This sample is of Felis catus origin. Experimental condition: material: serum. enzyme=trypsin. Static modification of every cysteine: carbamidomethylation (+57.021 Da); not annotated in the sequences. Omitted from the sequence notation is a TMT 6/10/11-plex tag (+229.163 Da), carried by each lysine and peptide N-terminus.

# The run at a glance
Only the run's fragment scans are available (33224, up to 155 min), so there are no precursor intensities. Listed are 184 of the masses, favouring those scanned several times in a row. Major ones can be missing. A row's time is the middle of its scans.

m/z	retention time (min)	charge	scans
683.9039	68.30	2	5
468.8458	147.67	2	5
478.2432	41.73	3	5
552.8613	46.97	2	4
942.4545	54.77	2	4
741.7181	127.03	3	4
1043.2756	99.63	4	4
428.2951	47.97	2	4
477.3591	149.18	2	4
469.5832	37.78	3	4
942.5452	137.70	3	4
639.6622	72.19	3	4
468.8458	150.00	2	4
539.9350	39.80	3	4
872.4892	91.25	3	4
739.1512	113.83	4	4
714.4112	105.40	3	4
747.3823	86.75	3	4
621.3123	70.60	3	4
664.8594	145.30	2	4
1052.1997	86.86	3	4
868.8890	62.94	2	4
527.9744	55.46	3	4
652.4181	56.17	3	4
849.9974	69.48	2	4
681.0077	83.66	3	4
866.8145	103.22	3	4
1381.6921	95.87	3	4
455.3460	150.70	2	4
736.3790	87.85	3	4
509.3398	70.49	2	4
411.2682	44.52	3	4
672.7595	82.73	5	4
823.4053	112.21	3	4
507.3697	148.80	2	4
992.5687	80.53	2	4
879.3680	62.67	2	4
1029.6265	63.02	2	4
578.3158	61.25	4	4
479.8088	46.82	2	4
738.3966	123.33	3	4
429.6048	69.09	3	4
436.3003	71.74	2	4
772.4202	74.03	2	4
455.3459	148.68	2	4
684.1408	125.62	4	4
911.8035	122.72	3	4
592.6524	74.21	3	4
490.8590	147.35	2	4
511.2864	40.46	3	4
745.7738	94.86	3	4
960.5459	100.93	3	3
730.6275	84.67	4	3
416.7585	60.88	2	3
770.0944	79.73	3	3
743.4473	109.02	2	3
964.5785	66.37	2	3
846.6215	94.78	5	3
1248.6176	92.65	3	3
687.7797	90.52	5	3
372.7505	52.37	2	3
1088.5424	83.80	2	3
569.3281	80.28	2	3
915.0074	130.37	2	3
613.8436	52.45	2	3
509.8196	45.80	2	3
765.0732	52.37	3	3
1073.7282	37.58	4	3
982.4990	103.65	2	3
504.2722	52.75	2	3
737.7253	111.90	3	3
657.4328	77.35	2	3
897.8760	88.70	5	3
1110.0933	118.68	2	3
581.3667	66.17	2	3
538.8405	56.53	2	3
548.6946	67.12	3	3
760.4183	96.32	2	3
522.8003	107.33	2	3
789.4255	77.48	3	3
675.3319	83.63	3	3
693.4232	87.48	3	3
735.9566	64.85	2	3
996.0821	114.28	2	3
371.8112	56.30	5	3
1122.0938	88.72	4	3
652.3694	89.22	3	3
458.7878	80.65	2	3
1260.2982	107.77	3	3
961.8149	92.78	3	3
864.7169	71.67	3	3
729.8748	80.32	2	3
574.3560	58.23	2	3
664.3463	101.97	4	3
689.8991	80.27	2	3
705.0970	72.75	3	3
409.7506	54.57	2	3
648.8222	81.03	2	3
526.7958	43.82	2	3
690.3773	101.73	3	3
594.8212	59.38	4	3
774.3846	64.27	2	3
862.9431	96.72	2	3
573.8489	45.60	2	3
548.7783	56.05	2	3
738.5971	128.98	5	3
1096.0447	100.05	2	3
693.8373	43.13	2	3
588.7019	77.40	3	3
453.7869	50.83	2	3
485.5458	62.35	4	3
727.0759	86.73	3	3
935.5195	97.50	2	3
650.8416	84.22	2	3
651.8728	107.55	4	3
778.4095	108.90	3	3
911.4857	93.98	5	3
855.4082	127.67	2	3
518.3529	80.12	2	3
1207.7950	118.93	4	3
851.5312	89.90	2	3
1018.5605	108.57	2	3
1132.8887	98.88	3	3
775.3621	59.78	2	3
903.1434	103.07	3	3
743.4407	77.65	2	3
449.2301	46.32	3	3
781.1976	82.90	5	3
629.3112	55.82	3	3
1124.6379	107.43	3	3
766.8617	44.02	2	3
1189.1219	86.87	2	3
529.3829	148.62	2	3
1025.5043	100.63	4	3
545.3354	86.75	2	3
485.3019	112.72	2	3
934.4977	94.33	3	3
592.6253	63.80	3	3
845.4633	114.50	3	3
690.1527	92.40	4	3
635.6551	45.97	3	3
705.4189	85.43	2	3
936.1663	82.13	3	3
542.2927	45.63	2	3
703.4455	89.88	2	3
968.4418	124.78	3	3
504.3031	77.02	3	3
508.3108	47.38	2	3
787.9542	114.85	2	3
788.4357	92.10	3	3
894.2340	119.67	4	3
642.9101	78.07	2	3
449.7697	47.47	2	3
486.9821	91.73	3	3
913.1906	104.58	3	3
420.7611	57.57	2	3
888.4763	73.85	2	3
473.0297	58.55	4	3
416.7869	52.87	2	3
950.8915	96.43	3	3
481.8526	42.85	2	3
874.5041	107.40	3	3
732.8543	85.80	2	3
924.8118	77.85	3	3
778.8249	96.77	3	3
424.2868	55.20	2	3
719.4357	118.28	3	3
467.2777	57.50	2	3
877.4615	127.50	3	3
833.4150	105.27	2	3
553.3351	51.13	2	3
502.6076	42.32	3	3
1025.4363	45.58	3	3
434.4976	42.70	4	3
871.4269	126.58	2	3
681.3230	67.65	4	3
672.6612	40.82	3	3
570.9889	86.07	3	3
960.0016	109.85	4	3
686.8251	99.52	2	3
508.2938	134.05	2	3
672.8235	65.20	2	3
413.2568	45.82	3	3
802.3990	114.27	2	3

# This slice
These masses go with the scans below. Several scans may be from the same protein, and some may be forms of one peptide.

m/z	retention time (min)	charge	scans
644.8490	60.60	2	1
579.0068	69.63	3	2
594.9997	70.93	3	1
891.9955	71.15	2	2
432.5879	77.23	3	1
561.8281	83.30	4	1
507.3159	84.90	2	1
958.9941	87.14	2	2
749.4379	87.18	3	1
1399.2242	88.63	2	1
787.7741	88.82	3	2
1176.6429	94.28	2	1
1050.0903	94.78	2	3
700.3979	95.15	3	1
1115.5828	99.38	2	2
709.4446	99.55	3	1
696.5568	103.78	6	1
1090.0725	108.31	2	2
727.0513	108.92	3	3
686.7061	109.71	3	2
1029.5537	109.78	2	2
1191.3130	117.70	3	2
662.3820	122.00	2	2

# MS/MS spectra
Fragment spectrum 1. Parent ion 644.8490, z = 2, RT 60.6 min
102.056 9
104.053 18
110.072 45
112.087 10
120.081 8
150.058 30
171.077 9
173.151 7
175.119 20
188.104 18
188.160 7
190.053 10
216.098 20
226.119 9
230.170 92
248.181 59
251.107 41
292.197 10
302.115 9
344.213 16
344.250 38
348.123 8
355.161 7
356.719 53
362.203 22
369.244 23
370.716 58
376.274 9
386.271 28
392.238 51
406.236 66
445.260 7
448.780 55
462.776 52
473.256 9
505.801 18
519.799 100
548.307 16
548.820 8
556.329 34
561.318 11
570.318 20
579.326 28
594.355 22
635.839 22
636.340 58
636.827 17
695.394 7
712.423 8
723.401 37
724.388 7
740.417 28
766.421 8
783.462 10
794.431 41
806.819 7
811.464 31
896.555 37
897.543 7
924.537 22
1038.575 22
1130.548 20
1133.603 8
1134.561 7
Suggested sequence: RPQEALNTM
Assignment confidence: firm
Fragment assignments: 150.06 y1 | 251.11 y2 | 386.27 b1 | 740.42 b4 | 370.72 b4 2+ | 811.46 b5 | 406.24 b5 2+ | 924.54 b6 | 462.78 b6 2+ | 1038.58 b7 | 519.80 b7 2+ | 570.32 b8 2+ | 348.12 y3-NH3 | 594.36 b3-NH3 | 723.40 b4-NH3 | 362.20 b4-NH3 2+ | 794.43 b5-NH3 | 561.32 b8-H2O 2+ | 783.46 a5 | 896.56 a6 | 635.84 precursor-H2O 2+ | 636.34 precursor-NH3 2+ | 188.10 internal NT-CO | 216.10 internal NT | 226.12 internal PQ | 355.16 internal PQE | 102.06 Imm-E | 104.05 Imm-M | 112.09 Imm-R-NH3 | 230.17 cleaved tag

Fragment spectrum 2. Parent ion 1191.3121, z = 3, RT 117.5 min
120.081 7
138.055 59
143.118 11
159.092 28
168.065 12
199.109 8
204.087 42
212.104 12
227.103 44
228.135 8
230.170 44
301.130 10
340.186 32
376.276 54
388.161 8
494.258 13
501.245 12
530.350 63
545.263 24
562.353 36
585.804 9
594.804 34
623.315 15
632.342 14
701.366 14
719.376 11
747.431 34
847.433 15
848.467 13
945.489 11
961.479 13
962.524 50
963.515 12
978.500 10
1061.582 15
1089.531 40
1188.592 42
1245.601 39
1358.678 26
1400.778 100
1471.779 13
Suggested sequence: DSLSSQNQVGILSLSWNIPELVNTGQWK
Assignment confidence: firm
Fragment assignments: 376.28 y1 | 562.35 y2 | 747.43 y4 | 848.47 y5 | 962.52 y6 | 1061.58 y7 | 1400.78 y10 | 632.34 b4 | 719.38 b5 | 847.43 b6 | 961.48 b7 | 1089.53 b8 | 1188.59 b9 | 1471.78 b12 | 945.49 y6-NH3 | 701.37 b5-H2O | 199.11 internal PE-CO | 227.10 internal PE | 228.14 internal QV | 301.13 internal WN | 340.19 internal IPE | 388.16 internal SWN | 501.25 internal LSWN | 159.09 Imm-W | 230.17 cleaved tag

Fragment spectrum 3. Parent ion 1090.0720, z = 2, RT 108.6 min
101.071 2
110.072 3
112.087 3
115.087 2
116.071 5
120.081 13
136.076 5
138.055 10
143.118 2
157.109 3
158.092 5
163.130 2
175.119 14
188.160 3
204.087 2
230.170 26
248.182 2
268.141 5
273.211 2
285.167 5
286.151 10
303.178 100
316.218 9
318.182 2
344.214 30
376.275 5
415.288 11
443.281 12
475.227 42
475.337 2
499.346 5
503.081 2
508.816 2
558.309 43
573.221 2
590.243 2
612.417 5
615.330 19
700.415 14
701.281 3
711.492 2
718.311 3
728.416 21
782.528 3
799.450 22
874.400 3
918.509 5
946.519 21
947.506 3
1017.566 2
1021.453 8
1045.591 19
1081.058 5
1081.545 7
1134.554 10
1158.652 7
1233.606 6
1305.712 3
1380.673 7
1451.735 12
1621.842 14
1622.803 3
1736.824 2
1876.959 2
Suggested sequence: NVDGIAFVIFGVQDGDQR
Assignment confidence: firm
Fragment assignments: 175.12 y1 | 303.18 y2 | 475.23 y4 | 590.24 y5 | 718.31 y6 | 874.40 y8 | 1134.55 y10 | 1233.61 y11 | 1380.67 y12 | 1451.74 y13 | 1621.84 y15 | 344.21 b1 | 443.28 b2 | 558.31 b3 | 615.33 b4 | 728.42 b5 | 799.45 b6 | 946.52 b7 | 1045.59 b8 | 1876.96 b16 | 157.11 y1-H2O | 158.09 y1-NH3 | 285.17 y2-H2O | 286.15 y2-NH3 | 573.22 y5-NH3 | 701.28 y6-NH3 | 316.22 a1 | 415.29 a2 | 700.42 a5 | 1081.06 precursor-H2O 2+ | 1081.55 precursor-NH3 2+ | 318.18 internal AFV | 101.07 Imm-Q | 112.09 Imm-R-NH3 | 120.08 Imm-F | 230.17 cleaved tag

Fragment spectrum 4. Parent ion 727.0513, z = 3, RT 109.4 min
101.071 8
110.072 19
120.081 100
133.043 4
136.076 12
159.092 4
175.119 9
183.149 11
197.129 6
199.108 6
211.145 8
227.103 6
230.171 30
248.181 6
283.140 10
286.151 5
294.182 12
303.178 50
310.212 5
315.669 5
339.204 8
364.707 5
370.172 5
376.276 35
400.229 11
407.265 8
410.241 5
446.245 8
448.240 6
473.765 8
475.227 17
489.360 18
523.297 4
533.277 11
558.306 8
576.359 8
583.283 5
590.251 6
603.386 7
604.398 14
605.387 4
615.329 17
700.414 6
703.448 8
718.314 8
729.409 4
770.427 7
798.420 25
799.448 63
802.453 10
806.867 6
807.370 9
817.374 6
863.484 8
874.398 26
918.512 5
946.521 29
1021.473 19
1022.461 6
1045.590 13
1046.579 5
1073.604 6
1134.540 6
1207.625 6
Same neutral mass as scan 3, in a different charge state. Recurring here: scan 3's b8, y1, y2, y4, y5, y6, y8 and y10.
Suggested sequence: NVDGIAFVIFGVQDGDQR
Assignment confidence: firm
Fragment assignments: 175.12 y1 | 303.18 y2 | 475.23 y4 | 590.25 y5 | 718.31 y6 | 817.37 y7 | 874.40 y8 | 1021.47 y9 | 1134.54 y10 | 558.31 b3 | 615.33 b4 | 799.45 b6 | 946.52 b7 | 1045.59 b8 | 286.15 y2-NH3 | 101.07 Imm-Q | 120.08 Imm-F | 230.17 cleaved tag

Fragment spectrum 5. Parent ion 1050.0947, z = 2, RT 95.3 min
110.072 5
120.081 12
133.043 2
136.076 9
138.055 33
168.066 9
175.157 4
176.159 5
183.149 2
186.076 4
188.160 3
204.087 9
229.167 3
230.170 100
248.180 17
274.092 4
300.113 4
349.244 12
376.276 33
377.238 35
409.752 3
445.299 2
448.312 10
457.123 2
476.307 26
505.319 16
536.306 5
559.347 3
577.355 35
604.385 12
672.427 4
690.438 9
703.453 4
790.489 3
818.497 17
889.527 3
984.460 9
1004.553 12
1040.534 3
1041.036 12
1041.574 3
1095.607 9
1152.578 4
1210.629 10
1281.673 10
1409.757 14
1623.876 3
Suggested sequence: FVTIQADFGSTVVEK
Assignment confidence: firm
Fragment assignments: 376.28 y1 | 505.32 y2 | 604.39 y3 | 703.45 y4 | 1095.61 y8 | 1281.67 y10 | 1409.76 y11 | 1623.88 y13 | 377.24 b1 | 476.31 b2 | 577.36 b3 | 690.44 b4 | 818.50 b5 | 889.53 b6 | 1004.55 b7 | 559.35 b3-H2O | 672.43 b4-H2O | 349.24 a1 | 448.31 a2 | 1041.57 precursor-NH3 2+ | 120.08 Imm-F | 230.17 cleaved tag

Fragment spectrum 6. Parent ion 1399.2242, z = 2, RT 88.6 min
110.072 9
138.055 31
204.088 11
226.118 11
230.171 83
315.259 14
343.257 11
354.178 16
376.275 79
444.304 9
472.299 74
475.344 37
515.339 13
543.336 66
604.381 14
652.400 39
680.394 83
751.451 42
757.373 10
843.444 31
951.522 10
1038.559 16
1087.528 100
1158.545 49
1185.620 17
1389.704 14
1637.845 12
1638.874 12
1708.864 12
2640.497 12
Suggested sequence: IEAHYEDAPQQVFSAEFEVK picked at isotope +2
Assignment confidence: firm
Fragment assignments: 376.28 y1 | 475.34 y2 | 604.38 y3 | 751.45 y4 | 951.52 y6 | 1038.56 y7 | 1185.62 y8 | 1637.85 y12 | 343.26 b1 | 472.30 b2 | 543.34 b3 | 680.39 b4 | 843.44 b5 | 1087.53 b7 | 1158.55 b8 | 315.26 a1 | 444.30 a2 | 515.34 a3 | 1389.70 precursor-NH3 2+ | 226.12 internal PQ | 354.18 internal PQQ | 110.07 Imm-H | 230.17 cleaved tag

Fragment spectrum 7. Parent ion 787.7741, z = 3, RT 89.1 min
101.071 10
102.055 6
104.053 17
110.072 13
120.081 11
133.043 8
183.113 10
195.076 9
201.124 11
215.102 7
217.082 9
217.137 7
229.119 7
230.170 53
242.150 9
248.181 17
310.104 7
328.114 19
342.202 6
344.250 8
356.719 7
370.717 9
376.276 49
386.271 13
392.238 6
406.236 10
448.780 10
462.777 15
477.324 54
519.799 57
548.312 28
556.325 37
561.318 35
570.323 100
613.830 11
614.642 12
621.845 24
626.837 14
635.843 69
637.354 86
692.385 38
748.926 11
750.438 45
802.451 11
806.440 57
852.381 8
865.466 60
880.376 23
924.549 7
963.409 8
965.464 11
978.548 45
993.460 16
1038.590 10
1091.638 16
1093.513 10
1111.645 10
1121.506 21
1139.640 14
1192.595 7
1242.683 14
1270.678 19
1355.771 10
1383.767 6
Relative to scan 1, the neutral mass is about 1072.62 Da heavier. Shared peaks include that scan's b1, b4 2+, b5 2+, b6, b6 2+, b7, b7 2+ and b8 2+.
Suggested sequence: RPQEALNTMILDICTK
Assignment confidence: firm
Fragment assignments: 376.28 y1 | 477.32 y2 | 637.35 y3 | 750.44 y4 | 865.47 y5 | 978.55 y6 | 1091.64 y7 | 386.27 b1 | 370.72 b4 2+ | 406.24 b5 2+ | 924.55 b6 | 462.78 b6 2+ | 1038.59 b7 | 519.80 b7 2+ | 1139.64 b8 | 570.32 b8 2+ | 1270.68 b9 | 635.84 b9 2+ | 1383.77 b10 | 692.39 b10 2+ | 748.93 b11 2+ | 806.44 b12 2+ | 561.32 b8-H2O 2+ | 626.84 b9-H2O 2+ | 1111.65 a8 | 1242.68 a9 | 1355.77 a10 | 201.12 internal LD-CO | 229.12 internal LD | 342.20 internal ILD | 101.07 Imm-Q | 102.06 Imm-E | 104.05 Imm-M | 133.04 Imm-C(cam) | 230.17 cleaved tag

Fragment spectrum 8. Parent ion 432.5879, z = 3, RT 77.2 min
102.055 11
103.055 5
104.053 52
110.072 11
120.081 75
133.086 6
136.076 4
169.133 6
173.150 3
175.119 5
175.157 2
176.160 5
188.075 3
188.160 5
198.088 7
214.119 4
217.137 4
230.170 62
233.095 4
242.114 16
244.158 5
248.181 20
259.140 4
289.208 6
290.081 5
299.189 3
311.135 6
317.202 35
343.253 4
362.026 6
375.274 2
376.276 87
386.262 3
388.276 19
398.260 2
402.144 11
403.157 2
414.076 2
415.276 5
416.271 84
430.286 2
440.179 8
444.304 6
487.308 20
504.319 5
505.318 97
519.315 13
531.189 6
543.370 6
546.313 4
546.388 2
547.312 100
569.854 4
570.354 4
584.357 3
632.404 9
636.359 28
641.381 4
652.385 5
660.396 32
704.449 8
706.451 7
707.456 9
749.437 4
Suggested sequence: SVMLMEK
Assignment confidence: firm
Fragment assignments: 376.28 y1 | 505.32 y2 | 636.36 y3 | 749.44 y4 | 317.20 b1 | 416.27 b2 | 547.31 b3 | 660.40 b4 | 487.31 y2-H2O | 244.16 y2-H2O 2+ | 398.26 b2-H2O | 289.21 a1 | 388.28 a2 | 519.32 a3 | 632.40 a4 | 102.06 Imm-E | 104.05 Imm-M | 230.17 cleaved tag

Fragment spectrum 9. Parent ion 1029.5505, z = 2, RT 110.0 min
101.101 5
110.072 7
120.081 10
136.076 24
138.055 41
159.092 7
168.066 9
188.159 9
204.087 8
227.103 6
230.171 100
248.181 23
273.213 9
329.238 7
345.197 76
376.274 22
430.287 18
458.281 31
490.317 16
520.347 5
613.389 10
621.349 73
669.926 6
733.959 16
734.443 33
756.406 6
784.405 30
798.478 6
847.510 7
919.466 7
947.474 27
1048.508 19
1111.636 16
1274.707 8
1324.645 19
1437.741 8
Suggested sequence: DIYYYTYLIMNK
Assignment confidence: good
Fragment assignments: 376.27 y1 | 490.32 y2 | 734.44 y4 | 1111.64 y7 | 1274.71 y8 | 345.20 b1 | 458.28 b2 | 621.35 b3 | 784.41 b4 | 947.47 b5 | 1048.51 b6 | 1437.74 b9 | 430.29 a2 | 756.41 a4 | 136.08 Imm-Y | 230.17 cleaved tag

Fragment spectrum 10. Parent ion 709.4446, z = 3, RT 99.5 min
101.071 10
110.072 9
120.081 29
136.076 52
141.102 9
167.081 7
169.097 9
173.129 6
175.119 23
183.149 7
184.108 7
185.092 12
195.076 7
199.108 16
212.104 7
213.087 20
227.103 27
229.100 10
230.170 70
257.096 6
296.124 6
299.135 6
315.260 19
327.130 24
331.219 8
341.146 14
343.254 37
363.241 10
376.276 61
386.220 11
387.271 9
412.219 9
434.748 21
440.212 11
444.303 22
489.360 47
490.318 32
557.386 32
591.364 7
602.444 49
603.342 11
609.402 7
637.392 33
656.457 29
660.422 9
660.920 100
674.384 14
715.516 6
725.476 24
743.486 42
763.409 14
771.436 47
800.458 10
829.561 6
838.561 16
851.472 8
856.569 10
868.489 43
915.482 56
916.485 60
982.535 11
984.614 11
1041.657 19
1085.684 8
Suggested sequence: TIIVSIQTPDNILIK
Assignment confidence: firm
Fragment assignments: 376.28 y1 | 489.36 y2 | 602.44 y3 | 829.56 y5 | 1041.66 y7 | 331.22 b1 | 444.30 b2 | 557.39 b3 | 656.46 b4 | 743.49 b5 | 856.57 b6 | 1085.68 b8 | 725.48 b5-H2O | 838.56 b6-H2O | 327.13 internal PDN | 440.21 internal PDNI | 101.07 Imm-Q | 230.17 cleaved tag
Probably mixed in: IFFYDPENPPASEVIR (3+, m/z 708.37): 175.12 y1 | 387.27 y3 | 603.34 y5 | 637.39 b3 | 674.38 y6 | 771.44 y7 | 800.46 b4 | 868.49 y8 | 915.48 b5 | 982.54 y9

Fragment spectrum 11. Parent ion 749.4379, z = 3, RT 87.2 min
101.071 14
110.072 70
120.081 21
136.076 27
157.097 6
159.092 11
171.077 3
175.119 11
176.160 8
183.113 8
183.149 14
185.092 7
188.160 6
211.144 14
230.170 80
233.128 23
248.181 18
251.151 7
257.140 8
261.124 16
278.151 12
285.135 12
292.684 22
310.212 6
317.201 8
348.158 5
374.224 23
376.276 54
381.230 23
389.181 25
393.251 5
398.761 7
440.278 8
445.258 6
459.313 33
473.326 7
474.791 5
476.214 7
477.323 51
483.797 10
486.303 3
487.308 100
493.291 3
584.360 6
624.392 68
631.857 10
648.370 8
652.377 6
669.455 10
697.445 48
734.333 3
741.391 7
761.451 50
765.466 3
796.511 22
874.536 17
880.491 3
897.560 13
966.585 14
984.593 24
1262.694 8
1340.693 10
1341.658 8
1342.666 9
Suggested sequence: SGIPIVTSPYQIHFTK
Assignment confidence: firm
Fragment assignments: 376.28 y1 | 477.32 y2 | 624.39 y3 | 761.45 y4 | 381.23 y4 2+ | 874.54 y5 | 631.86 y8 2+ | 317.20 b1 | 374.22 b2 | 487.31 b3 | 584.36 b4 | 697.45 b5 | 796.51 b6 | 897.56 b7 | 984.59 b8 | 493.29 y6-NH3 2+ | 966.59 b8-H2O | 459.31 a3 | 157.10 internal SP-CO | 183.15 internal IP-CO | 185.09 internal SP | 211.14 internal IP | 233.13 internal PY-CO | 251.15 internal IH | 257.14 internal HF-CO | 261.12 internal PY | 285.14 internal HF | 310.21 internal PIV | 348.16 internal SPY | 389.18 internal PYQ | 476.21 internal SPYQ | 101.07 Imm-Q | 110.07 Imm-H | 120.08 Imm-F | 136.08 Imm-Y | 230.17 cleaved tag

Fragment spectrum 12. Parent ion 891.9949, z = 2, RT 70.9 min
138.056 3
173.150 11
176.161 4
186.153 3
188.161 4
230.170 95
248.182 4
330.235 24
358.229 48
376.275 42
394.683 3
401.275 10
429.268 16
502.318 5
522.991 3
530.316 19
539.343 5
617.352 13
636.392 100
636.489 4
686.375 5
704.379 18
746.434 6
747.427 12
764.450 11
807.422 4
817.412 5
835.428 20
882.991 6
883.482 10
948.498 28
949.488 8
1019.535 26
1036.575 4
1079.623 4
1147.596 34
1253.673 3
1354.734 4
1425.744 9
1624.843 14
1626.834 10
Suggested sequence: QATSSMLAQPYK
Assignment confidence: firm
Fragment assignments: 376.28 y1 | 539.34 y2 | 636.39 y3 | 764.45 y4 | 1079.62 y7 | 1253.67 y9 | 1354.73 y10 | 1425.74 y11 | 358.23 b1 | 429.27 b2 | 530.32 b3 | 617.35 b4 | 704.38 b5 | 835.43 b6 | 948.50 b7 | 1019.54 b8 | 1147.60 b9 | 747.43 y4-NH3 | 686.38 b5-H2O | 817.41 b6-H2O | 330.24 a1 | 401.28 a2 | 502.32 a3 | 807.42 a6 | 882.99 precursor-H2O 2+ | 883.48 precursor-NH3 2+ | 230.17 cleaved tag

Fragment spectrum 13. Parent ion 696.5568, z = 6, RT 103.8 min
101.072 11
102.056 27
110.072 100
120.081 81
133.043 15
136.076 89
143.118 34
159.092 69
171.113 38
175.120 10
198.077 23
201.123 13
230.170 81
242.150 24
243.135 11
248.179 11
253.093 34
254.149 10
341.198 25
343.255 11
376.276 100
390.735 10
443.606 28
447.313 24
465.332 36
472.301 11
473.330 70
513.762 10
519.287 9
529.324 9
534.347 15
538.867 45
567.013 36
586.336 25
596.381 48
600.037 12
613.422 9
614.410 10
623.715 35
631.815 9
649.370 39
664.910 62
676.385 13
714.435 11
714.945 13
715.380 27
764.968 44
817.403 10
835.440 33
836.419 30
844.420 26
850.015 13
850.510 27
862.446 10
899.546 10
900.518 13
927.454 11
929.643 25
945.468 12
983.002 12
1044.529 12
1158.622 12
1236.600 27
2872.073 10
Suggested sequence: LENEETVLLEAHDLENNIAVAVTVHDFPVKK
Assignment confidence: firm
Fragment assignments: 376.28 y1 | 929.64 y4 | 465.33 y4 2+ | 538.87 y5 2+ | 596.38 y6 2+ | 664.91 y7 2+ | 443.61 y7 3+ | 714.44 y8 2+ | 764.97 y9 2+ | 850.02 y11 2+ | 567.01 y11 3+ | 899.55 y12 2+ | 600.04 y12 3+ | 623.72 y13 3+ | 343.26 b1 | 472.30 b2 | 586.34 b3 | 715.38 b4 | 844.42 b5 | 945.47 b6 | 1044.53 b7 | 983.00 b15 2+ | 927.45 b6-H2O | 143.12 internal AV-CO | 171.11 internal AV | 201.12 internal TV | 242.15 internal AVA | 243.14 internal LE | 253.09 internal HD | 102.06 Imm-E | 110.07 Imm-H | 120.08 Imm-F | 230.17 cleaved tag | 850.51 y11 2+ 13C

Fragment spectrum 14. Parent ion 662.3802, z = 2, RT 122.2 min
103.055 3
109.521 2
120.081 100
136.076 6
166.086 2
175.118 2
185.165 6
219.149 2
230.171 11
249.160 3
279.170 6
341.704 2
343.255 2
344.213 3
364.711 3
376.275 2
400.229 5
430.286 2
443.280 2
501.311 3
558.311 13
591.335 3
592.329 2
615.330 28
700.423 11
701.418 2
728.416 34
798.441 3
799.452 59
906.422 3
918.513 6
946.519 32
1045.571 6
Compared with scan 3, this peptide measures about 855.38 Da lighter. The peaks in common include that scan's b1, b2, b3, b4, b5, b6 and b7. Shifted by that mass: scan 3's y10 to 279.17 (y2 here).
Suggested sequence: NVDGIAFVIF
Assignment confidence: firm
Fragment assignments: 166.09 y1 | 279.17 y2 | 344.21 b1 | 443.28 b2 | 558.31 b3 | 615.33 b4 | 728.42 b5 | 799.45 b6 | 946.52 b7 | 700.42 a5 | 120.08 Imm-F | 230.17 cleaved tag

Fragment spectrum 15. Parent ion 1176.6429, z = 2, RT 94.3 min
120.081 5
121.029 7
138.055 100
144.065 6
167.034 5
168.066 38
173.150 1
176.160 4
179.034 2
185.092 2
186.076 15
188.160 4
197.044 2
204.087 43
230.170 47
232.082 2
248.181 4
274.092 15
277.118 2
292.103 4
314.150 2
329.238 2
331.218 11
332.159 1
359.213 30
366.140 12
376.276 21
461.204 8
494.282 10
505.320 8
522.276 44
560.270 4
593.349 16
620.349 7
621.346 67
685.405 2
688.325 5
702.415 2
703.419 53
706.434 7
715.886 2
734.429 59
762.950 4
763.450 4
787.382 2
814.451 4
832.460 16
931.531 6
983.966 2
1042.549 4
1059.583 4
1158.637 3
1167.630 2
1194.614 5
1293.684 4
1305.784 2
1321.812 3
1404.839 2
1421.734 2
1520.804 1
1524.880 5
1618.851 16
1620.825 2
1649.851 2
Suggested sequence: EYVLPSFEVQVEPTEK
Assignment confidence: firm
Fragment assignments: 376.28 y1 | 505.32 y2 | 703.42 y4 | 832.46 y5 | 931.53 y6 | 1059.58 y7 | 1158.64 y8 | 1618.85 y12 | 359.21 b1 | 522.28 b2 | 621.35 b3 | 734.43 b4 | 1194.61 b8 | 1293.68 b9 | 1421.73 b10 | 1520.80 b11 | 1649.85 b12 | 685.41 y4-H2O | 814.45 y5-H2O | 1042.55 y7-NH3 | 331.22 a1 | 494.28 a2 | 593.35 a3 | 706.43 a4 | 1167.63 precursor-H2O 2+ | 185.09 internal PS | 277.12 internal FE | 314.15 internal PSF-H2O | 332.16 internal PSF | 461.20 internal PSFE | 560.27 internal PSFEV | 688.33 internal PSFEVQ | 120.08 Imm-F | 230.17 cleaved tag

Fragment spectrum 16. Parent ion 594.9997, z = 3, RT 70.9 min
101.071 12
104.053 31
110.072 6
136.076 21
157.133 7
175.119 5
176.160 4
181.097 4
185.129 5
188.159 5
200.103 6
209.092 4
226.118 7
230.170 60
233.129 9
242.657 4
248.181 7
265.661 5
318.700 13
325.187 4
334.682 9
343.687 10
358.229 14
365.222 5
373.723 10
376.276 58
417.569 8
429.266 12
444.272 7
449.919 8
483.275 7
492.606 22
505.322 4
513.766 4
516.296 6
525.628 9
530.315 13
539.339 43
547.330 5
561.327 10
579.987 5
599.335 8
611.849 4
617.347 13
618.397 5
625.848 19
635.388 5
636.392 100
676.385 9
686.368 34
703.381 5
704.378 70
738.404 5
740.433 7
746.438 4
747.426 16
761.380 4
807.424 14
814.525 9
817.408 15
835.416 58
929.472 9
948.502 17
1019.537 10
Same neutral mass as scan 12, at another charge and at about the same time. The peaks in common include scan 12's b4, b5, b6, b7, b8, y1, y2 and y3.
Suggested sequence: QATSSMLAQPYK
Assignment confidence: firm
Fragment assignments: 376.28 y1 | 539.34 y2 | 636.39 y3 | 318.70 y3 2+ | 358.23 b1 | 429.27 b2 | 530.32 b3 | 617.35 b4 | 704.38 b5 | 835.42 b6 | 948.50 b7 | 1019.54 b8 | 746.44 y4-H2O | 747.43 y4-NH3 | 599.34 b4-H2O | 686.37 b5-H2O | 817.41 b6-H2O | 676.39 a5 | 807.42 a6 | 157.13 internal LA-CO | 185.13 internal LA | 200.10 internal AQ | 226.12 internal QP | 101.07 Imm-Q | 104.05 Imm-M | 136.08 Imm-Y | 230.17 cleaved tag

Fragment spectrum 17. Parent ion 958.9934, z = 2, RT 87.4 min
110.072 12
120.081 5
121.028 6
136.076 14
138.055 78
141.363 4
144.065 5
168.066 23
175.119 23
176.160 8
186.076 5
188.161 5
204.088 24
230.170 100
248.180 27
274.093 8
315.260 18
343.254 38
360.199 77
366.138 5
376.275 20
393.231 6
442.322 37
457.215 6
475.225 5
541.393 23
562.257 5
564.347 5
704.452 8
Suggested sequence: LVVYYTCLNSN[+0.9840]GQR
Assignment confidence: tentative
Fragment assignments: 175.12 y1 | 360.20 y3 | 475.23 y4 | 562.26 y5 | 343.25 b1 | 442.32 b2 | 541.39 b3 | 704.45 b4 | 457.22 y4-H2O | 315.26 a1 | 136.08 Imm-Y | 230.17 cleaved tag

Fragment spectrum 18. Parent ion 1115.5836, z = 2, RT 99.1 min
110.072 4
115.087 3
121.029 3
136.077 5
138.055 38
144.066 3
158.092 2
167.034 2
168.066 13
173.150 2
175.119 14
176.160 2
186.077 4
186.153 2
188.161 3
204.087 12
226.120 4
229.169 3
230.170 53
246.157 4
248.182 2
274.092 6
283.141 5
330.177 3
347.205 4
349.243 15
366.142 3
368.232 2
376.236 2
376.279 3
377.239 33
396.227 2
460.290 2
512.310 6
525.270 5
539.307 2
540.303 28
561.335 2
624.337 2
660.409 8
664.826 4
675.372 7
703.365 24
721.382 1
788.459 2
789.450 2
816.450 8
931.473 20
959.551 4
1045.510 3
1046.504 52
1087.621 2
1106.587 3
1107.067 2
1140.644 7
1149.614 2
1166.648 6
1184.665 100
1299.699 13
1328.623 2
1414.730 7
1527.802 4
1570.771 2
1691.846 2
Suggested sequence: FYYIDDPQGLEVTITAR
Assignment confidence: firm
Fragment assignments: 175.12 y1 | 246.16 y2 | 347.21 y3 | 460.29 y4 | 561.34 y5 | 660.41 y6 | 789.45 y7 | 959.55 y9 | 1087.62 y10 | 1184.67 y11 | 1299.70 y12 | 1414.73 y13 | 1527.80 y14 | 377.24 b1 | 540.30 b2 | 703.37 b3 | 816.45 b4 | 931.47 b5 | 1046.50 b6 | 1328.62 b9 | 1570.77 b11 | 158.09 y1-NH3 | 330.18 y3-NH3 | 1166.65 y11-H2O | 349.24 a1 | 512.31 a2 | 675.37 a3 | 788.46 a4 | 1106.59 precursor-H2O 2+ | 1107.07 precursor-NH3 2+ | 226.12 internal PQ | 283.14 internal PQG | 396.23 internal PQGL | 525.27 internal PQGLE | 624.34 internal PQGLEV | 136.08 Imm-Y | 230.17 cleaved tag

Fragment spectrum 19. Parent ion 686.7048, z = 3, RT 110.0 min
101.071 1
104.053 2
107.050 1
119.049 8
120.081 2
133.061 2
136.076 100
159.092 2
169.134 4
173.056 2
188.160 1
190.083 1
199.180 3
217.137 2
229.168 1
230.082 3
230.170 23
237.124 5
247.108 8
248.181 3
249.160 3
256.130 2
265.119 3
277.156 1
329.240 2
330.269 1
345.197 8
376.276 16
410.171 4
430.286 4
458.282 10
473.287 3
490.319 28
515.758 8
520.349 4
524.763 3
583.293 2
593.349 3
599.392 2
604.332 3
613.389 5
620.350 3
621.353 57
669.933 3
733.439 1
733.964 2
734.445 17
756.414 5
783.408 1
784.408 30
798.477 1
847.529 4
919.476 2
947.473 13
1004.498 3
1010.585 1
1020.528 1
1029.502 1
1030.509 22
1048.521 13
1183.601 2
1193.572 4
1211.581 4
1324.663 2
The same neutral mass as scan 9, at another charge and at about the same time. Recurring here: scan 9's b1, b2, b4, b5, b6, y1, y2 and y4.
Suggested sequence: DIYYYTYLIMNK
Assignment confidence: firm
Fragment assignments: 376.28 y1 | 490.32 y2 | 734.45 y4 | 847.53 y5 | 1010.59 y6 | 345.20 b1 | 458.28 b2 | 784.41 b4 | 947.47 b5 | 1048.52 b6 | 1211.58 b7 | 1324.66 b8 | 473.29 y2-NH3 | 604.33 y3-NH3 | 1030.51 b6-H2O | 1193.57 b7-H2O | 430.29 a2 | 593.35 a3 | 756.41 a4 | 919.48 a5 | 1020.53 a6 | 237.12 internal YT-CO | 247.11 internal YT-H2O | 249.16 internal IY-CO | 265.12 internal YT | 277.16 internal IY | 104.05 Imm-M | 136.08 Imm-Y | 230.17 cleaved tag

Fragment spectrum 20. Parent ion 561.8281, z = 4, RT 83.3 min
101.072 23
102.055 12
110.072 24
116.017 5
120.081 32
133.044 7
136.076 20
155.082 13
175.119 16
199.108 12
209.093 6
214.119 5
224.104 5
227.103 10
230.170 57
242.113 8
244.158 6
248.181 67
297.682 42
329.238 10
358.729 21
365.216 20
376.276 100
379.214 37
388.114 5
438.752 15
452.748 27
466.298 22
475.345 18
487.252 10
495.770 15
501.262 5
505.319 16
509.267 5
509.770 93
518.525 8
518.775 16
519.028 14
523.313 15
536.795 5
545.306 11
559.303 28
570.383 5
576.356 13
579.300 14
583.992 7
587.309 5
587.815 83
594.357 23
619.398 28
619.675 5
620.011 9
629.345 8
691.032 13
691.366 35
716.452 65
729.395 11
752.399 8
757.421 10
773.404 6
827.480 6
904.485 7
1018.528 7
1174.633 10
Suggested sequence: VHQYFNVGLIQPGSVK
Assignment confidence: firm
Fragment assignments: 376.28 y1 | 475.35 y2 | 619.40 y4 | 716.45 y5 | 358.73 y5 2+ | 329.24 b1 | 466.30 b2 | 594.36 b3 | 297.68 b3 2+ | 757.42 b4 | 379.21 b4 2+ | 904.49 b5 | 452.75 b5 2+ | 1018.53 b6 | 509.77 b6 2+ | 559.30 b7 2+ | 587.82 b8 2+ | 827.48 y6-NH3 | 579.30 b8-NH3 2+ | 155.08 internal PG | 214.12 internal NV | 224.10 internal PGS-H2O | 242.11 internal PGS | 101.07 Imm-Q | 110.07 Imm-H | 120.08 Imm-F | 136.08 Imm-Y | 230.17 cleaved tag

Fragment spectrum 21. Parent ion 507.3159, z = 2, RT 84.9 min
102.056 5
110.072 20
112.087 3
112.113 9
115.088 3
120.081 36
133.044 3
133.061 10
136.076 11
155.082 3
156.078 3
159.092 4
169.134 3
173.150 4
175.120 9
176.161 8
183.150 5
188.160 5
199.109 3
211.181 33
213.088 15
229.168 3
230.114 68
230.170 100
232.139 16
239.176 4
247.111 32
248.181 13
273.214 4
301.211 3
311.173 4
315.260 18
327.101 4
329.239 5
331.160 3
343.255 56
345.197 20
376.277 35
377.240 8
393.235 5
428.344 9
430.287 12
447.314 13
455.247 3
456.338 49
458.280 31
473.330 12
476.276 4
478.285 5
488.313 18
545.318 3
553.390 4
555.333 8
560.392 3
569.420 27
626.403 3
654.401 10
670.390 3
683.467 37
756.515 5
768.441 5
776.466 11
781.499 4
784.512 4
Suggested sequence: LIINTPN
Assignment confidence: firm
Fragment assignments: 133.06 y1 | 230.11 y2 | 331.16 y3 | 343.26 b1 | 456.34 b2 | 569.42 b3 | 683.47 b4 | 784.51 b5 | 213.09 y2-NH3 | 315.26 a1 | 428.34 a2 | 756.52 a5 | 230.17 cleaved tag

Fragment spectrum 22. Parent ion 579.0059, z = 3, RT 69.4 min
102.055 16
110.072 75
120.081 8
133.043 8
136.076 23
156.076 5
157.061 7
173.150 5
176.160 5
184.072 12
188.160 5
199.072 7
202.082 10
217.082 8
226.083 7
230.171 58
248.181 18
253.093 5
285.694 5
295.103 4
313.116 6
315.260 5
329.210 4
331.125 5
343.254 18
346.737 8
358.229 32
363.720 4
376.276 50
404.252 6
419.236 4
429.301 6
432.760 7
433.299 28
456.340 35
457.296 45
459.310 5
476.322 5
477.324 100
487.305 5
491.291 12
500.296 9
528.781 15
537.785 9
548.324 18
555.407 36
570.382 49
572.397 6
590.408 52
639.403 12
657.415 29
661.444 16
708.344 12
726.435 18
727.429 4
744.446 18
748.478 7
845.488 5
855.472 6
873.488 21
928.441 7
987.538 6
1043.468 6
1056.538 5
Suggested sequence: QVLSSENSALTK
Assignment confidence: firm
Fragment assignments: 376.28 y1 | 477.32 y2 | 590.41 y3 | 661.44 y4 | 748.48 y5 | 358.23 b1 | 457.30 b2 | 570.38 b3 | 657.42 b4 | 744.45 b5 | 873.49 b6 | 987.54 b7 | 459.31 y2-H2O | 572.40 y3-H2O | 845.49 y6-NH3 | 639.40 b4-H2O | 726.44 b5-H2O | 855.47 b6-H2O | 429.30 a2 | 184.07 internal NS-H2O | 199.07 internal SE-H2O | 202.08 internal NS | 217.08 internal SE | 313.12 internal SEN-H2O | 331.13 internal SEN | 102.06 Imm-E | 230.17 cleaved tag

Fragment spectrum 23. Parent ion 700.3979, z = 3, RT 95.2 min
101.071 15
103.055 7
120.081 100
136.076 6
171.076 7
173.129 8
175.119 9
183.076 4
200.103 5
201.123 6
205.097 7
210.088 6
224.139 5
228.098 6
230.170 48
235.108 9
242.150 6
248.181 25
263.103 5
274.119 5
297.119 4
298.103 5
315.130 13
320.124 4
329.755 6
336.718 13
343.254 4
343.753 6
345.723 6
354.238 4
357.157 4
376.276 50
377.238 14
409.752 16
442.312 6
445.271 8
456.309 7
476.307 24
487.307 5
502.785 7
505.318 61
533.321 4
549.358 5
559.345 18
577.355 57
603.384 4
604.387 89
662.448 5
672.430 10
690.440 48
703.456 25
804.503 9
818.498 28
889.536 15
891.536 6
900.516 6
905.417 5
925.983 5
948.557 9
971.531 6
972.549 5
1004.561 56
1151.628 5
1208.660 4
The same neutral mass as scan 5, at another charge and at about the same time. Shared peaks include that scan's b4, b5, b6, b7, y1, y2, y3 and y4.
Suggested sequence: FVTIQADFGSTVVEK
Assignment confidence: firm
Fragment assignments: 376.28 y1 | 505.32 y2 | 604.39 y3 | 703.46 y4 | 804.50 y5 | 891.54 y6 | 948.56 y7 | 377.24 b1 | 476.31 b2 | 577.36 b3 | 690.44 b4 | 818.50 b5 | 889.54 b6 | 1004.56 b7 | 1151.63 b8 | 1208.66 b9 | 487.31 y2-H2O | 559.35 b3-H2O | 672.43 b4-H2O | 549.36 a3 | 662.45 a4 | 173.13 internal VT-CO | 200.10 internal QA | 201.12 internal VT | 205.10 internal FG | 235.11 internal DF-CO | 242.15 internal IQ | 263.10 internal DF | 315.13 internal QAD | 320.12 internal DFG | 101.07 Imm-Q | 120.08 Imm-F | 230.17 cleaved tag

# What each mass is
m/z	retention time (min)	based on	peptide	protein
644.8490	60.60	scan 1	RPQEALNTM	a variant or close relative of Complement C3 (A0ABI8ASK7)
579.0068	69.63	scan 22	QVLSSENSALTK	Complement C3 (A0ABI8ASK7)
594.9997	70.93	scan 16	QATSSMLAQPYK	Complement C3 (A0ABI8ASK7)
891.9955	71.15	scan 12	QATSSMLAQPYK	Complement C3 (A0ABI8ASK7)
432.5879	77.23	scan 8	SVMLMEK	Complement C3 (A0ABI8ASK7)
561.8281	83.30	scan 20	VHQYFNVGLIQPGSVK	a variant or close relative of Complement C3 (A0ABI8ASK7)
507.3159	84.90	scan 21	LIINTPN	Complement C3 (A0ABI8ASK7)
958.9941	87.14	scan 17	LVVYYTCLNSN[+0.9840]GQR (uncertain)	Complement C3 (A0ABI8ASK7), if the peptide is right
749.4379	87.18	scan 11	SGIPIVTSPYQIHFTK	Complement C3 (A0ABI8ASK7)
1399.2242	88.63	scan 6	IEAHYEDAPQQVFSAEFEVK picked at isotope +2	Complement C3 (A0ABI8ASK7)
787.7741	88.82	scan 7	RPQEALNTMILDICTK	a variant or close relative of Complement C3 (A0ABI8ASK7)
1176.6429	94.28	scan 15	EYVLPSFEVQVEPTEK	Complement C3 (A0ABI8ASK7)
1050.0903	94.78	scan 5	FVTIQADFGSTVVEK	Complement C3 (A0ABI8ASK7)
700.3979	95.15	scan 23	FVTIQADFGSTVVEK	Complement C3 (A0ABI8ASK7)
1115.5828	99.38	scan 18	FYYIDDPQGLEVTITAR	Complement C3 (A0ABI8ASK7)
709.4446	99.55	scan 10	TIIVSIQTPDNILIK	Complement C3 (A0ABI8ASK7)
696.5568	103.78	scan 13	LENEETVLLEAHDLENNIAVAVTVHDFPVKK	Complement C3 (A0ABI8ASK7)
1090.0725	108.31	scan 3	NVDGIAFVIFGVQDGDQR	Complement C3 (A0ABI8ASK7)
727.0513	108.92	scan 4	NVDGIAFVIFGVQDGDQR	Complement C3 (A0ABI8ASK7)
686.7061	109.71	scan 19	DIYYYTYLIMNK	Complement C3 (A0ABI8ASK7)
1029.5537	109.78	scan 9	DIYYYTYLIMNK	Complement C3 (A0ABI8ASK7)
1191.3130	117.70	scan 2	DSLSSQNQVGILSLSWNIPELVNTGQWK	Complement C3 (A0ABI8ASK7)
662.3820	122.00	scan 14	NVDGIAFVIF	Complement C3 (A0ABI8ASK7)

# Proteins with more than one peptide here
- Scans 1, 2, 3, 4, 5, 6, 7, 8, 9, 10, 11, 12, 13, 14, 15, 16, 18, 19, 20, 21, 22 and 23: 18 peptides of Complement C3 (C3, A0ABI8ASK7) or of its close relatives. Scan 17 may belong here too.